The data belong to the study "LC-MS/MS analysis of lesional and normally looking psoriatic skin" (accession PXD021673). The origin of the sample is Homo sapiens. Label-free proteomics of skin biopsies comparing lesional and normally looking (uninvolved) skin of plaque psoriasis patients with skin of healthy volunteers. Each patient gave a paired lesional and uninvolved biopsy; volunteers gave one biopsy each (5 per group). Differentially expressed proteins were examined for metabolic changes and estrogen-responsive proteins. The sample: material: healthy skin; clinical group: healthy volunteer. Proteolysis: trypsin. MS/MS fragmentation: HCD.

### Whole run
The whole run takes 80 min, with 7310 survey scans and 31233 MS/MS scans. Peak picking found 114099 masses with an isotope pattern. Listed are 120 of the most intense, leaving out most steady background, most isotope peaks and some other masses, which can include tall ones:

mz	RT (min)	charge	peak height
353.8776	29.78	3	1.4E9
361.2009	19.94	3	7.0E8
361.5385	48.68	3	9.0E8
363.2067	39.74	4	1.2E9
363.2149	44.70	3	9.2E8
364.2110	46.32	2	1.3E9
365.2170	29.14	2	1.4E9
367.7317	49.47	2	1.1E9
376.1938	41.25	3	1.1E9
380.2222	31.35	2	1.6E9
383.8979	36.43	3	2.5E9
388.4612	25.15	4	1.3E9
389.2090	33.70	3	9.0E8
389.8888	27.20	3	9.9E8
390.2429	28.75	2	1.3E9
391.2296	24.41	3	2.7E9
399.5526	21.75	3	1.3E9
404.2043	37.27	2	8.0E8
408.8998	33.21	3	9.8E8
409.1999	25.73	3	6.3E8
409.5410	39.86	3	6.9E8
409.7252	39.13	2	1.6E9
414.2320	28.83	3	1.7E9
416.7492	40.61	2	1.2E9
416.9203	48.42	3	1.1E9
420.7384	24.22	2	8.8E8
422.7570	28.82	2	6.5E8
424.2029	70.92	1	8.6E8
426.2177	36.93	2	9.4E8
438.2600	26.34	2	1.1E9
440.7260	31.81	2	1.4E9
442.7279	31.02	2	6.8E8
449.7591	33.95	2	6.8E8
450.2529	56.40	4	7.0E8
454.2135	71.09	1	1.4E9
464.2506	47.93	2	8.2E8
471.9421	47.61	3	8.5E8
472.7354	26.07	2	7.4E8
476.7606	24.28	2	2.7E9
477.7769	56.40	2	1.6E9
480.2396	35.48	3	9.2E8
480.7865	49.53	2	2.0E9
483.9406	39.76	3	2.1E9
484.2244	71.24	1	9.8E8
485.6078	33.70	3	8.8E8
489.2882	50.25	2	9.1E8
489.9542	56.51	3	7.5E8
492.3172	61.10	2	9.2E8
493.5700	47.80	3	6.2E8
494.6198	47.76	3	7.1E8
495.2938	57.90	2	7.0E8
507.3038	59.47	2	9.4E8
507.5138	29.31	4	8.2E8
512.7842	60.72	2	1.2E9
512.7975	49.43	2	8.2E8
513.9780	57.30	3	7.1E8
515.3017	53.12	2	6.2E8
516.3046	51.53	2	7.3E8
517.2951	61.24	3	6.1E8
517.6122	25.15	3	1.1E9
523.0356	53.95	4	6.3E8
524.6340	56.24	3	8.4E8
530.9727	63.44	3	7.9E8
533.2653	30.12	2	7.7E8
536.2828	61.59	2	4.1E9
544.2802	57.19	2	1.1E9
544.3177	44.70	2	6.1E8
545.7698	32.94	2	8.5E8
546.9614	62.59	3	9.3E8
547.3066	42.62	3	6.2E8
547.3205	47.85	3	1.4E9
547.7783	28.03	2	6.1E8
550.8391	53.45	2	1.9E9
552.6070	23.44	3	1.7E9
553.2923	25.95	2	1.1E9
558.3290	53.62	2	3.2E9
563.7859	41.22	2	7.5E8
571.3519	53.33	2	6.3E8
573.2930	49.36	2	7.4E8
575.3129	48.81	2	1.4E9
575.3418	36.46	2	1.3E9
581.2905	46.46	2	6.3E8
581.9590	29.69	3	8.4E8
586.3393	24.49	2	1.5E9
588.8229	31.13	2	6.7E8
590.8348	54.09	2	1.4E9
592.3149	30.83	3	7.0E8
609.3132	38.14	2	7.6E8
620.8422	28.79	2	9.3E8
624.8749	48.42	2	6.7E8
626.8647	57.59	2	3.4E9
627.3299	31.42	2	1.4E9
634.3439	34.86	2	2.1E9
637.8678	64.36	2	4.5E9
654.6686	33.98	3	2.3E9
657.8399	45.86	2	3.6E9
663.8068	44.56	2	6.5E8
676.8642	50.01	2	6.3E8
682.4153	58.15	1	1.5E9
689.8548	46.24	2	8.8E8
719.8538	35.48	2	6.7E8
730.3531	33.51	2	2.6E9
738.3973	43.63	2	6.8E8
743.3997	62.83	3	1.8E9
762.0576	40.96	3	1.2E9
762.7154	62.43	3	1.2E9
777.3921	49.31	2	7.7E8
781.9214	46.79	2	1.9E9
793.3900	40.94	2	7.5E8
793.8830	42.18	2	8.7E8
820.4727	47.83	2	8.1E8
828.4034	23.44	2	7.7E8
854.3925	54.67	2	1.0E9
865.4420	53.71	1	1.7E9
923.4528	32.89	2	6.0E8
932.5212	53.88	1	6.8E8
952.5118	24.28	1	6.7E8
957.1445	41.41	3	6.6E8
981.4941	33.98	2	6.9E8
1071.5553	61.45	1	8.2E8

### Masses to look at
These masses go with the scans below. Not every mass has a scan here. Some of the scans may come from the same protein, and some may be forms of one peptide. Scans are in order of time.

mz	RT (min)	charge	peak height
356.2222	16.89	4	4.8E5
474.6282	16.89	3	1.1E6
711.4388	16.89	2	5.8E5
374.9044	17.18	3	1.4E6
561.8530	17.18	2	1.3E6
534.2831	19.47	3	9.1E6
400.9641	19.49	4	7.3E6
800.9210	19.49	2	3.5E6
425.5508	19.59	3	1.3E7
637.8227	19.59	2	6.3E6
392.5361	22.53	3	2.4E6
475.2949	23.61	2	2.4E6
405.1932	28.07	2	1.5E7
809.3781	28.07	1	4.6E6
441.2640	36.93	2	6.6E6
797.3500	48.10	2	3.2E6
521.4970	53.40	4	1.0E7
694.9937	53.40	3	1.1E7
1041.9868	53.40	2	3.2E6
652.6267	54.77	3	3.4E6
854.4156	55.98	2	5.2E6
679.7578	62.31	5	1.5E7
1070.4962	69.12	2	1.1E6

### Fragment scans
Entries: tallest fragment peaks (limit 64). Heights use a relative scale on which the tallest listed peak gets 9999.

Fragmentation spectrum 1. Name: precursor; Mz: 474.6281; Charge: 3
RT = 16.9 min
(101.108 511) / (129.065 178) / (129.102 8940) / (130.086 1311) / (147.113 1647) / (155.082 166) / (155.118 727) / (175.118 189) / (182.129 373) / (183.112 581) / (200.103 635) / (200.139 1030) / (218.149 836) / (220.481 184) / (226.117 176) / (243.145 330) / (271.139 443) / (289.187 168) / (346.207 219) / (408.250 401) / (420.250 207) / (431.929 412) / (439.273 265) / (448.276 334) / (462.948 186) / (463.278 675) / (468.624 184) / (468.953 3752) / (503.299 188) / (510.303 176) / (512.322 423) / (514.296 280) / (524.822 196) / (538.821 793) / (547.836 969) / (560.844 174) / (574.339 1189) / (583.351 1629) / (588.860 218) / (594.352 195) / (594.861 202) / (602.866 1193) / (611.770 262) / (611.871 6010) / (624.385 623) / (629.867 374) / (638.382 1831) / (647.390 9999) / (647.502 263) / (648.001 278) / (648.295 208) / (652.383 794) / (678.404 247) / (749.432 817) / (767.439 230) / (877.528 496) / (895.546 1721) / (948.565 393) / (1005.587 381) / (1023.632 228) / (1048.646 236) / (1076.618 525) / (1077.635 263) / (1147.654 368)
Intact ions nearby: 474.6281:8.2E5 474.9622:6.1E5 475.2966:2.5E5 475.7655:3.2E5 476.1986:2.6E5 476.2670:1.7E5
Fragment assignments:
- a1, 101.108
- internal AG, 129.065
- y1-H2O, 129.102
- y1-NH3, 130.086
- y1, 147.113
- b2-H2O, 182.129
- b2-NH3, 183.112
- internal AGA, 200.103
- b2, 200.139
- y2, 218.149
- internal PAG, 226.117
- internal AGAA, 271.139
- y3, 289.187
- y4, 346.207
- y13(3+), 408.250
- y14(3+), 431.929
- y9(2+), 448.276
- prec-H2O(3+), 468.624
- prec-NH3(3+), 468.953
- b6-NH3, 510.303
- y10(2+), 512.322
- y6, 514.296
- b13-NH3(2+), 594.352
- b13(2+), 602.866
- y13(2+), 611.871
- b7, 624.385
- b14-NH3(2+), 629.867
- b14(2+), 638.382
- y14(2+), 647.390
- y9, 895.546
- y10, 1023.632
Top candidate: KAGAAKPRKPAGAAK
Assignment confidence: very strong, 99%
Runners-up: none
Source protein: Histone H1.3 (H1-3, P16402)

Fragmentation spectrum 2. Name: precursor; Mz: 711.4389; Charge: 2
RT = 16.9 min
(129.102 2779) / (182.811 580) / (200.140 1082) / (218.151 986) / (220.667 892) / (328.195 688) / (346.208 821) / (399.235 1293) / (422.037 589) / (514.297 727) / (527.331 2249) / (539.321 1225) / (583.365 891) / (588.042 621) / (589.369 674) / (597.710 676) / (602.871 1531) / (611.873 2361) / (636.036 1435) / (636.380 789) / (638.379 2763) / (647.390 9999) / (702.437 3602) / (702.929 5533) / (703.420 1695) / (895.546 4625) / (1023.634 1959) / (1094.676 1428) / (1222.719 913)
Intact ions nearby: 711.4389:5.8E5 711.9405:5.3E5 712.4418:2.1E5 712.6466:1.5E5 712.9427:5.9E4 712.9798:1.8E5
Same neutral mass as scan 1, at another charge and at about the same time. The peaks in common include that scan's b14(2+), y2, y4, y6, y9, y10, y13(2+) and y14(2+).
Fragment assignments:
- y1-H2O, 129.102
- b2, 200.140
- y2, 218.151
- b4, 328.195
- y4, 346.208
- b5, 399.235
- y6, 514.297
- b6, 527.331
- y11-NH3(2+), 539.321
- y12(2+), 583.365
- b13(2+), 602.871
- y13(2+), 611.873
- b14(2+), 638.379
- y14(2+), 647.390
- prec-H2O(2+), 702.437
- prec-NH3(2+), 702.929
- y9, 895.546
- y10, 1023.634
- y11, 1094.676
- y13, 1222.719
Top candidate: KAGAAKPRKPAGAAK
Assignment confidence: very strong, 99%
Runners-up: none
Source protein: Histone H1.3 (H1-3, P16402)

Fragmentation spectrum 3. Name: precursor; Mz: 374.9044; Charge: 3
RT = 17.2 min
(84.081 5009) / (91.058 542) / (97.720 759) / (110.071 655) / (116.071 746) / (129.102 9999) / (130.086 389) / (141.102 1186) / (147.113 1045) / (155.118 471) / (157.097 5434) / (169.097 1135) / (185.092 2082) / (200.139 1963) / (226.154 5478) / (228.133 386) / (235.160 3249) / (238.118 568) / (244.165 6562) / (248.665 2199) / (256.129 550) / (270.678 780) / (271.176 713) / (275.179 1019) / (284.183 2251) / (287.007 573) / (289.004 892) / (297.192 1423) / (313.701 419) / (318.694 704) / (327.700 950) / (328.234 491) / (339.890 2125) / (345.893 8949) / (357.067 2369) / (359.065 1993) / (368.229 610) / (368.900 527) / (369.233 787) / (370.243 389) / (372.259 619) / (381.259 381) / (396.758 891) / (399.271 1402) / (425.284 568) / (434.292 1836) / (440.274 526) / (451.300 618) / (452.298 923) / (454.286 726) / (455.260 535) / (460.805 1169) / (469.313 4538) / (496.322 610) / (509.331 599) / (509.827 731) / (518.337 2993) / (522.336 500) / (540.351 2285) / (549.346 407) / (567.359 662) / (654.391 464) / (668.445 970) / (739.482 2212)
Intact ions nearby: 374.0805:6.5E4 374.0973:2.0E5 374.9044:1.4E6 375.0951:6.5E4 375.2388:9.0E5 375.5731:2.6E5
Fragment assignments:
- immonium K-NH3, 84.081
- y1-H2O, 129.102
- y1-NH3, 130.086
- y1, 147.113
- a2, 157.097
- b2, 185.092
- y2-H2O, 226.154
- b5(2+), 228.133
- y4(2+), 235.160
- b3-H2O, 238.118
- y2, 244.165
- b3, 256.129
- y5(2+), 270.678
- internal AKA, 271.176
- internal PAK, 297.192
- b7-H2O(2+), 318.694
- b7(2+), 327.700
- internal KAK, 328.234
- y10(3+), 345.893
- internal PAKA, 368.229
- prec-H2O(3+), 368.900
- prec-NH3(3+), 369.233
- y7(2+), 370.243
- y3, 372.259
- internal AKAK, 399.271
- internal KAPK, 425.284
- y8(2+), 434.292
- b9(2+), 440.274
- y4-H2O, 451.300
- b5, 455.260
- y4, 469.313
- internal PAKAK, 496.322
- y10-NH3(2+), 509.827
- y10(2+), 518.337
- y5, 540.351
- internal PAKAKA, 567.359
- b7, 654.391
- y6, 668.445
- y7, 739.482
Top candidate: SPAKAKAPKPK
Assignment confidence: very strong, 99%
Runners-up: none
Source protein: Histone H1.3 (H1-3, P16402)

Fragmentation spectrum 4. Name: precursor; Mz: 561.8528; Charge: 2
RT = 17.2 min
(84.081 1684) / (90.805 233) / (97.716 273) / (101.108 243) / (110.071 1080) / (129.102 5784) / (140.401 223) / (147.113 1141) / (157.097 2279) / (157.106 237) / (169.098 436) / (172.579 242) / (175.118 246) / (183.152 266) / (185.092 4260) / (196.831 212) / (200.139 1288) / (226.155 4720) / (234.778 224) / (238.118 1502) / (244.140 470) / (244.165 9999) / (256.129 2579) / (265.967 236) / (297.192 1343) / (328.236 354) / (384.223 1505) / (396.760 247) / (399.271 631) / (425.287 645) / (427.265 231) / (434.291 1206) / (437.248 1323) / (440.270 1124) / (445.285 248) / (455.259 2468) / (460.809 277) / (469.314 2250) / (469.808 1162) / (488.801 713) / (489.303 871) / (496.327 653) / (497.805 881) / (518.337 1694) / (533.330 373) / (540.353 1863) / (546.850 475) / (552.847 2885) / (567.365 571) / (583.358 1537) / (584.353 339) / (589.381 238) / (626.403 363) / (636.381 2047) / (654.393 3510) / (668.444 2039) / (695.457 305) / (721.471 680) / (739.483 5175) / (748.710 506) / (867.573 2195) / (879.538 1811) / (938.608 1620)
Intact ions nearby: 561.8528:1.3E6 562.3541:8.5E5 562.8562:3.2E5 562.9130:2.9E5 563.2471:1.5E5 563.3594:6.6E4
Same neutral mass as scan 3, at another charge and at about the same time. The peaks in common include scan 3's y1, y2, y4, y5, y6, y7, y8(2+) and y10(2+).
Fragment assignments:
- immonium K-NH3, 84.081
- immonium K, 101.108
- y1-H2O, 129.102
- y1, 147.113
- a2, 157.097
- internal PA, 169.098
- b2, 185.092
- internal AK, 200.139
- y2-H2O, 226.155
- b3-H2O, 238.118
- y2, 244.165
- b3, 256.129
- internal PAK, 297.192
- internal KAK, 328.236
- b4, 384.223
- internal AKAK, 399.271
- internal KAPK, 425.287
- a5, 427.265
- y8(2+), 434.291
- b5-H2O, 437.248
- b9(2+), 440.270
- b5, 455.259
- y4, 469.314
- y9(2+), 469.808
- b10(2+), 488.801
- b10(2+) M+1, 489.303
- internal PAKAK, 496.327
- y10(2+), 518.337
- y5, 540.353
- prec-H2O(2+), 552.847
- b6, 583.358
- b7-H2O, 636.381
- b7, 654.393
- y6, 668.444
- y7, 739.483
- y8, 867.573
- b9, 879.538
- y9, 938.608
Top candidate: SPAKAKAPKPK
Assignment confidence: very strong, 99%
Runners-up: none
Source protein: Histone H1.3 (H1-3, P16402)

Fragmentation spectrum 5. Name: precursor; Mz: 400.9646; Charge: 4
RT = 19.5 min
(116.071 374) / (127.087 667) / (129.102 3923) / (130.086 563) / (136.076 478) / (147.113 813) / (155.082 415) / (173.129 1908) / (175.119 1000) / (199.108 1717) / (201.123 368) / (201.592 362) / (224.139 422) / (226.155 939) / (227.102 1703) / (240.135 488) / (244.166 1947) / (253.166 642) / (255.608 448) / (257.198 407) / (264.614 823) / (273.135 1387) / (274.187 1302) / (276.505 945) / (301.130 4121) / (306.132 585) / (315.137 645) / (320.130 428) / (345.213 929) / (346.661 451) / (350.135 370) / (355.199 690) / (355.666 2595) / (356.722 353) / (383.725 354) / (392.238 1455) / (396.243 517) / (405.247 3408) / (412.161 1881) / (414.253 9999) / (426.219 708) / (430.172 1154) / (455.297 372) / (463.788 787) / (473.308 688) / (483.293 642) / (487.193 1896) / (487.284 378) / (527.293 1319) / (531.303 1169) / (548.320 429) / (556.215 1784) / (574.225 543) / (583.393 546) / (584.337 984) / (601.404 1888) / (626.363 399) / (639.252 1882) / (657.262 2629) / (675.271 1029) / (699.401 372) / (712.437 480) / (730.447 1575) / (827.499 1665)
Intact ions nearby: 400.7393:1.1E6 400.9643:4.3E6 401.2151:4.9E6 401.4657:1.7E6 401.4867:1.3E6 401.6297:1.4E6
Fragment assignments:
- y1-H2O, 129.102
- y1-NH3, 130.086
- immonium Y, 136.076
- y1, 147.113
- internal TV-CO, 173.129
- internal TP, 199.108
- internal TV, 201.123
- y2-H2O, 226.155
- internal PE, 227.102
- y2, 244.166
- internal KK, 257.198
- a2, 273.135
- y7(3+), 276.505
- b2, 301.130
- y3, 345.213
- internal YEG, 350.135
- internal PEK, 355.199
- y6-H2O(2+), 356.722
- y7-H2O(2+), 405.247
- b3-H2O, 412.161
- y7(2+), 414.253
- b3, 430.172
- y4-H2O, 455.297
- y8(2+), 463.788
- y4, 473.308
- internal PEKK, 483.293
- b4, 487.193
- internal EKKT, 487.284
- b5-H2O, 556.215
- b5, 574.225
- y5-H2O, 583.393
- internal PEKKT, 584.337
- y5, 601.404
- b6-H2O, 657.262
- b6, 675.271
- y6-H2O, 712.437
- y6, 730.447
- y7, 827.499
Top candidate: HYEGSTVPEKKTPK
Assignment confidence: very strong, 99%
Runners-up: none
Source protein: Haptoglobin (HP, P00738)

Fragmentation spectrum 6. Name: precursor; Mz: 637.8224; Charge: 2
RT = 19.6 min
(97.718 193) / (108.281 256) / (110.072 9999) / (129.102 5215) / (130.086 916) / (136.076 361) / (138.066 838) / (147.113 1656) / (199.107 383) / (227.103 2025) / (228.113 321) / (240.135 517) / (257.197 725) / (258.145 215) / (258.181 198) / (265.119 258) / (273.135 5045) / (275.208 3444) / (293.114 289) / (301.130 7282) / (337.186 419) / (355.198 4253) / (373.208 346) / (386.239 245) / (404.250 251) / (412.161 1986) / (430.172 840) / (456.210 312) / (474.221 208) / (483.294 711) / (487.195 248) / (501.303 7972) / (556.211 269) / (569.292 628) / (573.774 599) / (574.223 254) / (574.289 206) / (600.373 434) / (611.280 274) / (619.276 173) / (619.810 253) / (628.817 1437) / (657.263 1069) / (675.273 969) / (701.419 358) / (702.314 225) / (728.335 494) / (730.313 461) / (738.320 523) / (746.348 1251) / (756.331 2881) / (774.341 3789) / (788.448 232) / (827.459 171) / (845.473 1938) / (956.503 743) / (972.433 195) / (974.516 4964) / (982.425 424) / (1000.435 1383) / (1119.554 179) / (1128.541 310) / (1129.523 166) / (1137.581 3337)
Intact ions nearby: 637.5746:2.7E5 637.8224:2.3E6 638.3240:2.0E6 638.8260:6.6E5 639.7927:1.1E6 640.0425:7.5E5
Against scan 5, the neutral mass is about 326.20 Da lighter. Shared peaks include that scan's b2, b3, b4, b5, b6 and y1. Shifted by that mass: that scan's y5 to 275.208 (y2 here), y6 to 404.250 (y3 here), y7 to 501.303 (y4 here).
Fragment assignments:
- immonium H, 110.072
- y1-H2O, 129.102
- y1-NH3, 130.086
- immonium Y, 136.076
- y1, 147.113
- internal PE-CO, 199.107
- internal PE, 227.103
- internal EK-H2O, 240.135
- y2-H2O, 257.197
- internal EK, 258.145
- y2-NH3, 258.181
- internal YE-CO, 265.119
- a2, 273.135
- y2, 275.208
- internal YE, 293.114
- b2, 301.130
- internal PEK-H2O, 337.186
- internal PEK, 355.198
- y3-H2O, 386.239
- y3, 404.250
- b3-H2O, 412.161
- b3, 430.172
- y4-H2O, 483.294
- b4, 487.195
- y4, 501.303
- b5-H2O, 556.211
- y10(2+), 569.292
- b5, 574.223
- y5, 600.373
- prec-H2O(2+), 628.817
- b6-H2O, 657.263
- b6, 675.273
- y6, 701.419
- a7, 746.348
- b7-H2O, 756.331
- b7, 774.341
- y7, 788.448
- y8-H2O, 827.459
- y8, 845.473
- y9-H2O, 956.503
- y9, 974.516
- b9-H2O, 982.425
- b9, 1000.435
- b10, 1128.541
- y10, 1137.581
Top candidate: HYEGSTVPEKK
Assignment confidence: very strong, 99%
Runners-up: none
Source protein: Haptoglobin (HP, P00738)

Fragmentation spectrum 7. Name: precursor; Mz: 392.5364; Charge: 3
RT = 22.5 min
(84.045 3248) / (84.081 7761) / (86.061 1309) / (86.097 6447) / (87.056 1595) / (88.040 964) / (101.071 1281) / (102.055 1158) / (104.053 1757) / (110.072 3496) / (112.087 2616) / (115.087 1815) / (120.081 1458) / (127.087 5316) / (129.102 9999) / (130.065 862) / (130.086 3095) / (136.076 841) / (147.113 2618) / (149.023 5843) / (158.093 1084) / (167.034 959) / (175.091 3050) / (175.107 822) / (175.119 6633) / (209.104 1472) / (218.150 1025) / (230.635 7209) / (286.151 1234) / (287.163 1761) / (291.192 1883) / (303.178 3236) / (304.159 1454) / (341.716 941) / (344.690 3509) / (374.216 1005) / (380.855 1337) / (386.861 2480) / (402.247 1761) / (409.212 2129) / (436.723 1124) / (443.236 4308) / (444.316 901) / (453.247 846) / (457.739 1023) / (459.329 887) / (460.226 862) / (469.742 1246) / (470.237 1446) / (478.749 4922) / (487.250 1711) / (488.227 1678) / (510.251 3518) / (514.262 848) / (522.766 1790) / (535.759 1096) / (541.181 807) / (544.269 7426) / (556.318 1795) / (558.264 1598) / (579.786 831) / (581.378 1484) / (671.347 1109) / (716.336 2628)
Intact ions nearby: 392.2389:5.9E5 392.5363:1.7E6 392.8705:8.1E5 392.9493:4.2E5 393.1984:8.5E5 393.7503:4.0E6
Fragment assignments:
- immonium E-H2O, 84.045
- immonium L/I, 86.097
- immonium D, 88.040
- immonium E, 102.055
- immonium M, 104.053
- immonium R-NH3, 112.087
- y1-NH3, 158.093
- a2, 175.091
- y1, 175.119
- y3(2+), 230.635
- y2-H2O, 286.151
- y2, 304.159
- y5(2+), 344.690
- prec-NH3(3+), 386.861
- y6(2+), 409.212
- b7(2+), 436.723
- y3-NH3, 443.236
- y7-NH3(2+), 478.749
- b4, 488.227
- internal RELD, 514.262
- y8-NH3(2+), 544.269
- y4-NH3, 558.264
- y5-NH3, 671.347
- b6, 716.336
Top candidate: AMRELDRER
Assignment confidence: very strong, 99%
Runners-up: none
Source protein: Charged multivesicular body protein 2a (CHMP2A, O43633)

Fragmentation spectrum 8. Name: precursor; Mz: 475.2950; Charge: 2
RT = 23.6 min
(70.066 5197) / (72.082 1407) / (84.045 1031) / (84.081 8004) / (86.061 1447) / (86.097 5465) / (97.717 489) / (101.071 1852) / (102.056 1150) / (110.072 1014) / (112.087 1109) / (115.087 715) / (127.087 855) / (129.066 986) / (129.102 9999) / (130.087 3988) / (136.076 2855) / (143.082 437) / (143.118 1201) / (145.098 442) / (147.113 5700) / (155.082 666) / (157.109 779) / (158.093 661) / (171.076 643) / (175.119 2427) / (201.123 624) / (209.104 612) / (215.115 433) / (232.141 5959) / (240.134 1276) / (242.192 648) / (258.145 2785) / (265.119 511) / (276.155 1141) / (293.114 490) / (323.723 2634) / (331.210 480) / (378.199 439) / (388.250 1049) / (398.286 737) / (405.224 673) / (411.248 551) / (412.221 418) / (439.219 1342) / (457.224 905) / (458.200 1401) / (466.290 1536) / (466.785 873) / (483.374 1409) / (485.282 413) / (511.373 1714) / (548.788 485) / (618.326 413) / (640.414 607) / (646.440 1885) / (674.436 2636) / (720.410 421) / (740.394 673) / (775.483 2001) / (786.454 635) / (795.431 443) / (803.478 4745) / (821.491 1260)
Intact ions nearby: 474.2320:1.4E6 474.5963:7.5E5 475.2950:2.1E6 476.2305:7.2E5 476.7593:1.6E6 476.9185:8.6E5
Fragment assignments:
- immonium E-H2O, 84.045
- immonium K-NH3, 84.081
- immonium L/I, 86.097
- immonium E, 102.056
- immonium R-NH3, 112.087
- y1-H2O, 129.102
- y1-NH3, 130.087
- immonium Y, 136.076
- y1, 147.113
- y2-H2O, 258.145
- y2, 276.155
- b3, 398.286
- y3, 439.219
- prec-H2O(2+), 466.290
- prec-NH3(2+), 466.785
- a4, 483.374
- b4, 511.373
- a5, 646.440
- b5, 674.436
- a6, 775.483
- b6-NH3, 786.454
- b6, 803.478
Top candidate: RKLIYEK
Assignment confidence: very strong, 98%
Runners-up: none
Source protein: Large ribosomal subunit protein uL30 (RPL7, P18124)

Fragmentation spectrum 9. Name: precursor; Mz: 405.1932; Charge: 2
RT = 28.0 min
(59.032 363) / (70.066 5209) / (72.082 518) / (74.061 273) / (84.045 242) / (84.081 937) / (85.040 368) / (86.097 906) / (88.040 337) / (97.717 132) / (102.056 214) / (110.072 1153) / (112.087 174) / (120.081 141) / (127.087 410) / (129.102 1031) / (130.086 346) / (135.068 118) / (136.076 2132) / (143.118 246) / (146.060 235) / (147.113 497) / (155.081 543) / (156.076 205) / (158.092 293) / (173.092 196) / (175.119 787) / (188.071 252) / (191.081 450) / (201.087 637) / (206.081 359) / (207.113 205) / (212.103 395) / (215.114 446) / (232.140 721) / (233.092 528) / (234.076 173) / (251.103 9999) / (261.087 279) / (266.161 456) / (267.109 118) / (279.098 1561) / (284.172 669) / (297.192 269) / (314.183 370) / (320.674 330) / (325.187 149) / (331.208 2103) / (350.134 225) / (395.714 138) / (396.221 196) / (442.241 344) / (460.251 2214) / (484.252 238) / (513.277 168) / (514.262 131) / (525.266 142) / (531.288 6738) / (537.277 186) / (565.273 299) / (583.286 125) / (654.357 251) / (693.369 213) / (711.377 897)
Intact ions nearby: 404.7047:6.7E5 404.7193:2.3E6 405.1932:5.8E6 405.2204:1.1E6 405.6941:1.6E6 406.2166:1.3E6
Fragment assignments:
- immonium V, 72.082
- immonium E-H2O, 84.045
- a1, 88.040
- immonium E, 102.056
- immonium R-NH3, 112.087
- immonium Y, 136.076
- y1-NH3, 158.092
- internal AE-CO, 173.092
- y1, 175.119
- internal AE, 201.087
- y2-NH3, 215.114
- y2, 232.140
- a2, 251.103
- b2-H2O, 261.087
- b2, 279.098
- y3-NH3, 314.183
- y3, 331.208
- b3, 350.134
- y4-H2O, 442.241
- y4, 460.251
- y5-H2O, 513.277
- y5-NH3, 514.262
- y5, 531.288
Top candidate: DYAEVGR
Assignment confidence: very strong, 99%
Runners-up: none
Source protein: Haptoglobin (HP, P00738)

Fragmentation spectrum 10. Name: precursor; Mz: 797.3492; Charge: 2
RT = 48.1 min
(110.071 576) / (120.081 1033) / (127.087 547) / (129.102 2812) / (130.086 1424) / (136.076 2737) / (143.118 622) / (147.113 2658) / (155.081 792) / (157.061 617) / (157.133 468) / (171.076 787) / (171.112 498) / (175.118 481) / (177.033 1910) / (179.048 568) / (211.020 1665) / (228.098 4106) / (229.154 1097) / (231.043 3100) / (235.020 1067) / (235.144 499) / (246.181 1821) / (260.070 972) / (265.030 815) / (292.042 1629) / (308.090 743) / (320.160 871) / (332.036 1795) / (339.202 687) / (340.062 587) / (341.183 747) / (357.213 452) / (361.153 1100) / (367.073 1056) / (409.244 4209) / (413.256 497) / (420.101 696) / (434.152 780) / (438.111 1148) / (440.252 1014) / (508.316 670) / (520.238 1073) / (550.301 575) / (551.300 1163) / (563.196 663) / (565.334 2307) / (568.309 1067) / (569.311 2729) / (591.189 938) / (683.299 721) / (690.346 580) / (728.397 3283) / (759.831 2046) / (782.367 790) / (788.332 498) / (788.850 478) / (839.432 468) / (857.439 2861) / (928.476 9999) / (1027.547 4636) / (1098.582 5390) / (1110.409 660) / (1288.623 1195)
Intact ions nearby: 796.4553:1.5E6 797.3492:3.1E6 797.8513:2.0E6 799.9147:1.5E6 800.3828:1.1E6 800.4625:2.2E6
Fragment assignments:
- y1-H2O, 129.102
- y1-NH3, 130.086
- immonium Y, 136.076
- internal AV-CO, 143.118
- y1, 147.113
- internal AV, 171.112
- y2-NH3, 229.154
- y2, 246.181
- internal YGV, 320.160
- y3, 409.244
- y4, 508.316
- y5, 565.334
- y6, 728.397
- y7-H2O, 839.432
- y7, 857.439
- y8, 928.476
- y9, 1027.547
- y10, 1098.582
Top candidate: SC(+305.07)AVAEYGVYVK
Assignment confidence: strong, 90%
Runners-up: none
Source protein: Haptoglobin (HP, P00738) (or a close relative)

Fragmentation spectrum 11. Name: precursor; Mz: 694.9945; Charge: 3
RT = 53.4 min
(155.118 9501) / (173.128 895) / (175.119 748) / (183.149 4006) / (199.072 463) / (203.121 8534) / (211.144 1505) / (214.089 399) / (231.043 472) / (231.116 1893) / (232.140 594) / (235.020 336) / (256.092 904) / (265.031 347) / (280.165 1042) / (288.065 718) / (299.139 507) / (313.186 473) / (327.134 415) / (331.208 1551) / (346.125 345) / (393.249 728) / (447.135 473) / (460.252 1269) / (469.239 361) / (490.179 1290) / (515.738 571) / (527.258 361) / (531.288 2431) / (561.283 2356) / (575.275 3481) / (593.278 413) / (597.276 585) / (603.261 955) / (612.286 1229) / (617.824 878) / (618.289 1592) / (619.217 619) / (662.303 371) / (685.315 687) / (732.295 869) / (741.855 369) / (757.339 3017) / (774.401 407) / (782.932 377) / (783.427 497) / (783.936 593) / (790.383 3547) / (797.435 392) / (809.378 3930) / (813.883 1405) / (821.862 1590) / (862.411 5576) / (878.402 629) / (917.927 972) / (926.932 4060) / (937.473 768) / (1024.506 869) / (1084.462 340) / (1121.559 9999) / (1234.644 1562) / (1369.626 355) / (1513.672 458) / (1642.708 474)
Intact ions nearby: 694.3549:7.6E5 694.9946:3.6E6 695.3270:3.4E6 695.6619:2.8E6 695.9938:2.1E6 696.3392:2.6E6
Relative to scan 9, the neutral mass is about 1273.59 Da heavier. Shared peaks include scan 9's y1, y2, y3, y4 and y5.
Fragment assignments:
- y1, 175.119
- internal PI-CO, 183.149
- a2, 203.121
- internal PI, 211.144
- b2, 231.116
- y2, 232.140
- internal PSK, 313.186
- y3, 331.208
- y4, 460.252
- y8(2+), 469.239
- y5, 531.288
- y10(2+), 561.283
- y11(2+), 617.824
- y14(3+), 618.289
- internal PIC(+305.07), 619.217
- y7, 809.378
- y12(2+), 821.862
- y13(2+), 878.402
- y14-H2O(2+), 917.927
- y14(2+), 926.932
- y8, 937.473
- y9, 1024.506
- y10, 1121.559
- y11, 1234.644
- y12, 1642.708
Top candidate: VMPIC(+305.07)LPSKDYAEVGR
Assignment confidence: strong, 90%
Runners-up: none
Source protein: Haptoglobin (HP, P00738)

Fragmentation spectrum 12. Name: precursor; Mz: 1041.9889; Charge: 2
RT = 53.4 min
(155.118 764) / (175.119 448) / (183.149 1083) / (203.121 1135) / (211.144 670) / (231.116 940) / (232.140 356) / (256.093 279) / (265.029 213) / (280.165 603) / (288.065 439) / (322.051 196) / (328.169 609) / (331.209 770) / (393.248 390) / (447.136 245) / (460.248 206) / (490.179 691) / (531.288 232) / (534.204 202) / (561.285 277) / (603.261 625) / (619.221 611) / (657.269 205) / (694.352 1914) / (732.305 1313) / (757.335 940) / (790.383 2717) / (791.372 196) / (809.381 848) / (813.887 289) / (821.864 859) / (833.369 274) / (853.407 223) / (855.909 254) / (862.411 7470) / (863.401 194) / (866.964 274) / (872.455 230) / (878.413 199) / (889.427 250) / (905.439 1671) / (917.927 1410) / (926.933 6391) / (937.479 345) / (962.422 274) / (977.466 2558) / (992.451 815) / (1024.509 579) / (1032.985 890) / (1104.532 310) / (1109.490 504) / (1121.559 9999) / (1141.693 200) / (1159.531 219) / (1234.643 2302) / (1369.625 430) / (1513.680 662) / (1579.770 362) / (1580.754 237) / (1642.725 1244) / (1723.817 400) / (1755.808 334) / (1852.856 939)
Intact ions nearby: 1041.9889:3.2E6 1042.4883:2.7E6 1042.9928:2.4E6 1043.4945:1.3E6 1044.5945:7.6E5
Same neutral mass as scan 11, in a different charge state and at about the same time. Shared peaks include scan 11's y9, y10, y10(2+), y11, y12, y12(2+), y13(2+) and y14(2+).
Fragment assignments:
- y1, 175.119
- internal PI-CO, 183.149
- a2, 203.121
- internal PI, 211.144
- b2, 231.116
- y2, 232.140
- b3, 328.169
- y3, 331.209
- y4, 460.248
- y5, 531.288
- y10(2+), 561.285
- internal PIC(+305.07), 619.221
- y6, 694.352
- internal PIC(+305.07)L, 732.305
- y7-H2O, 791.372
- y7, 809.381
- y12(2+), 821.864
- y13(2+), 878.413
- y14-H2O(2+), 917.927
- y14(2+), 926.933
- y8, 937.479
- b6, 962.422
- y15(2+), 992.451
- y9, 1024.509
- prec-H2O(2+), 1032.985
- y10-NH3, 1104.532
- y10, 1121.559
- y11, 1234.643
- y12, 1642.725
- y13, 1755.808
- y14, 1852.856
Top candidate: VMPIC(+305.07)LPSKDYAEVGR
Assignment confidence: strong, 90%
Runners-up: none
Source protein: Haptoglobin (HP, P00738)

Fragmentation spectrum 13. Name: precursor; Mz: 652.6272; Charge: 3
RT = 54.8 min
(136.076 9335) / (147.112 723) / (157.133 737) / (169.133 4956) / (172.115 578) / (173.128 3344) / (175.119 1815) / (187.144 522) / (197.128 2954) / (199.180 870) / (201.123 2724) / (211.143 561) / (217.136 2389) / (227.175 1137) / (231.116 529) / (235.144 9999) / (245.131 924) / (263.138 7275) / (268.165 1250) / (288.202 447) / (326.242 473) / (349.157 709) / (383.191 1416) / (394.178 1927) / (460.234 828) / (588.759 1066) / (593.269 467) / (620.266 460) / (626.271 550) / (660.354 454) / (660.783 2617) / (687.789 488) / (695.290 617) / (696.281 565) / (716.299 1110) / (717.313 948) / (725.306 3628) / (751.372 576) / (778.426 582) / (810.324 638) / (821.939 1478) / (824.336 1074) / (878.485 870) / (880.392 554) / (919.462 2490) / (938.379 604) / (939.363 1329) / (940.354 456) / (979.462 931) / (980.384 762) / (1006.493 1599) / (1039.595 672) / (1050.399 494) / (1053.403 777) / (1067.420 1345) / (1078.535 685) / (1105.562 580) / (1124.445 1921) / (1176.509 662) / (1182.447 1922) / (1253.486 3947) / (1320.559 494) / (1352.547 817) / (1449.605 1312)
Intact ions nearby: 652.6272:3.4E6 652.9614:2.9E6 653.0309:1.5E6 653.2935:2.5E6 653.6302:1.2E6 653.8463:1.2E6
Fragment assignments:
- immonium Y, 136.076
- internal PV-CO, 169.133
- y1, 175.119
- internal PV, 197.128
- internal LP, 211.143
- internal ML-CO, 217.136
- internal VM, 231.116
- a2, 235.144
- internal ML, 245.131
- b2, 263.138
- internal PVA, 268.165
- y2, 288.202
- internal PVAD, 383.191
- b3, 394.178
- internal PVADQD, 626.271
- y3, 696.281
- y10-H2O(2+), 716.299
- y10(2+), 725.306
- y4, 824.336
- y5, 939.363
- y6-NH3, 1050.399
- y6, 1067.420
- y7, 1182.447
- y8, 1253.486
- y9, 1352.547
- y10, 1449.605
Top candidate: YVMLPVADQDQC(+305.07)IR
Assignment confidence: strong, 85%
Runners-up: none
Source protein: Haptoglobin (HP, P00738)

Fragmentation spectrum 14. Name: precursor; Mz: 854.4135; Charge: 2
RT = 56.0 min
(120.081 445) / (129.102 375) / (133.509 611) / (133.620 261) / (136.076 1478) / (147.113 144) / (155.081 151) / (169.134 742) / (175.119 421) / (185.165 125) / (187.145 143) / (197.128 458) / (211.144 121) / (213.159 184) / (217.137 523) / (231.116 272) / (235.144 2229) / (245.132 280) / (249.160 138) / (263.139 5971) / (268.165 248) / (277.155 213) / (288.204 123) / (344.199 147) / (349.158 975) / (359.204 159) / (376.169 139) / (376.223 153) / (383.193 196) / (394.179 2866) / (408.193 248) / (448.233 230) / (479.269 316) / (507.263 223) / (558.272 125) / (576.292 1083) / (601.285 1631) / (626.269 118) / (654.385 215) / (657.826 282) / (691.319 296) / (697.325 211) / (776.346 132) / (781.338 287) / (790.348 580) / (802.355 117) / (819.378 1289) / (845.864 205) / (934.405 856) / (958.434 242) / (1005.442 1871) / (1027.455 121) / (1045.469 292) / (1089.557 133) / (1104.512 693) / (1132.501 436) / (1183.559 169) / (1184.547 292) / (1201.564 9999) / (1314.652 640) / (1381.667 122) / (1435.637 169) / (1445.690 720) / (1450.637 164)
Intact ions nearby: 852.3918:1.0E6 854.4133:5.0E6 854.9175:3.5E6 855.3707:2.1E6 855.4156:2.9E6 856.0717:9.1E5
Compared with scan 13, this peptide measures about 248.05 Da lighter. Recurring here: that scan's b2, b3, y1 and y2. Shifted by that mass: scan 13's y3 to 448.233, y4 to 576.292, y5 to 691.319, y6 to 819.378, y7 to 934.405.
Fragment assignments:
- immonium Y, 136.076
- internal PV-CO, 169.134
- y1, 175.119
- internal PV, 197.128
- internal LP, 211.144
- internal ML-CO, 217.137
- internal VM, 231.116
- a2, 235.144
- internal ML, 245.132
- b2, 263.139
- internal PVA, 268.165
- y2, 288.204
- internal VML, 344.199
- b3-H2O, 376.169
- internal PVAD, 383.193
- b3, 394.179
- y3, 448.233
- a4, 479.269
- b4, 507.263
- y4, 576.292
- y10(2+), 601.285
- y11(2+), 657.826
- y5, 691.319
- y6-NH3, 802.355
- y6, 819.378
- y7, 934.405
- y8, 1005.442
- y9, 1104.512
- y10-H2O, 1183.559
- y10-NH3, 1184.547
- y10, 1201.564
- y11, 1314.652
- y12, 1445.690
Top candidate: YVMLPVADQDQC(+57.02)IR
Assignment confidence: very strong, 99%
Runners-up: none
Source protein: Haptoglobin (HP, P00738)

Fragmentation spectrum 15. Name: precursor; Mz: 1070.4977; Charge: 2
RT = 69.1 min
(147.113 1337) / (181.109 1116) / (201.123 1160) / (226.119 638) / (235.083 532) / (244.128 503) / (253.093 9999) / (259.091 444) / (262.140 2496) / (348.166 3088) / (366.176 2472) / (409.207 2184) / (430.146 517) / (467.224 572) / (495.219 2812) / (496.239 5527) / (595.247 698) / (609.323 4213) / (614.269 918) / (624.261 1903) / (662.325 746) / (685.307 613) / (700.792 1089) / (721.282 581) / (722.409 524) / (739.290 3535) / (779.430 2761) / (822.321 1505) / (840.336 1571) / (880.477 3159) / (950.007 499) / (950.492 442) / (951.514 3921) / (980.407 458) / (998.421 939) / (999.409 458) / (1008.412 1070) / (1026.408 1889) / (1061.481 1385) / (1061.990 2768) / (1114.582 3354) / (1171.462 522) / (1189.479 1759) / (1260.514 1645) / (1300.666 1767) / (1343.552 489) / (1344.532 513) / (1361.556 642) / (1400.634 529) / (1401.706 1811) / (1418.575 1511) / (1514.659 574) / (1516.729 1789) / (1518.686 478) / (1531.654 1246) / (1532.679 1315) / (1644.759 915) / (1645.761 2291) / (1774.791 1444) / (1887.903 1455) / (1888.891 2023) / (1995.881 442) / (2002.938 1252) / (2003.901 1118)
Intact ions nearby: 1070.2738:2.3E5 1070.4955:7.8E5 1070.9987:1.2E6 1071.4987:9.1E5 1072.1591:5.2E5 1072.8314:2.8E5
Fragment assignments:
- y1, 147.113
- internal LS, 201.123
- b2-H2O, 235.083
- y2-H2O, 244.128
- b2, 253.093
- internal EE, 259.091
- y2, 262.140
- b3-H2O, 348.166
- b3, 366.176
- y3, 409.207
- a4, 467.224
- b4, 495.219
- y4, 496.239
- b9(2+), 595.247
- y5, 609.323
- b5, 624.261
- b12-H2O(2+), 700.792
- b6-H2O, 721.282
- y6, 722.409
- b6, 739.290
- y7, 779.430
- b7-H2O, 822.321
- b7, 840.336
- y8, 880.477
- y9, 951.514
- a8, 998.421
- b8-H2O, 1008.412
- b8, 1026.408
- prec-H2O(2+), 1061.481
- prec-NH3(2+), 1061.990
- y10, 1114.582
- b9-H2O, 1171.462
- b9, 1189.479
- b10, 1260.514
- y11, 1300.666
- b11-H2O, 1343.552
- b11, 1361.556
- y12, 1401.706
- b12, 1418.575
- y13, 1516.729
- b13, 1531.654
- b14, 1644.759
- y14, 1645.761
- y16, 1887.903
- y16 M+1, 1888.891
- y17, 2002.938
Top candidate: HDLEEDTWYATGILSFDK
Assignment confidence: very strong, 99%
Runners-up: none
Source protein: Haptoglobin (HP, P00738)

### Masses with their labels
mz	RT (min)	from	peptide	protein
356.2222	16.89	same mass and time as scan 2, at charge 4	KAGAAKPRKPAGAAK	H1-3
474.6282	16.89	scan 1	KAGAAKPRKPAGAAK	H1-3
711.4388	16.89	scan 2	KAGAAKPRKPAGAAK	H1-3
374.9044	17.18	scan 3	SPAKAKAPKPK	H1-3
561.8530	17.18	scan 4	SPAKAKAPKPK	H1-3
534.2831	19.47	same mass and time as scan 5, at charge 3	HYEGSTVPEKKTPK	HP
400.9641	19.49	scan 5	HYEGSTVPEKKTPK	HP
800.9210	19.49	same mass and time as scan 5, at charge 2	HYEGSTVPEKKTPK	HP
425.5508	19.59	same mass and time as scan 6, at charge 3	HYEGSTVPEKK	HP
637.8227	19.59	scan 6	HYEGSTVPEKK	HP
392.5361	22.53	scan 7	AMRELDRER	CHMP2A
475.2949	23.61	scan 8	RKLIYEK	RPL7
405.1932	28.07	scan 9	DYAEVGR	HP
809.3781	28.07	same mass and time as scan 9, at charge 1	DYAEVGR	HP
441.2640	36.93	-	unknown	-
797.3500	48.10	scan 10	SC(+305.07)AVAEYGVYVK	HP (or a close relative)
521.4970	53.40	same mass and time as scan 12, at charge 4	VMPIC(+305.07)LPSKDYAEVGR	HP
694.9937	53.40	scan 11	VMPIC(+305.07)LPSKDYAEVGR	HP
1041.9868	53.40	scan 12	VMPIC(+305.07)LPSKDYAEVGR	HP
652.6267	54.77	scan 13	YVMLPVADQDQC(+305.07)IR	HP
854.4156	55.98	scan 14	YVMLPVADQDQC(+57.02)IR	HP
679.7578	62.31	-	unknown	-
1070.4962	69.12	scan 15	HDLEEDTWYATGILSFDK	HP

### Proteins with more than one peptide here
- Scans 1, 2, 3 and 4: 2 peptides of Histone H1.3 (H1-3, P16402). These scans cover residues 123-137 and 189-199 of its 221 residues.
- Scans 5, 6, 9, 10, 11, 12, 13, 14 and 15: 7 peptides of Haptoglobin (HP, P00738). These scans cover residues 262-277, 298-325 and 362-391 of its 406 residues. 1 of the peptides could also come from a close relative.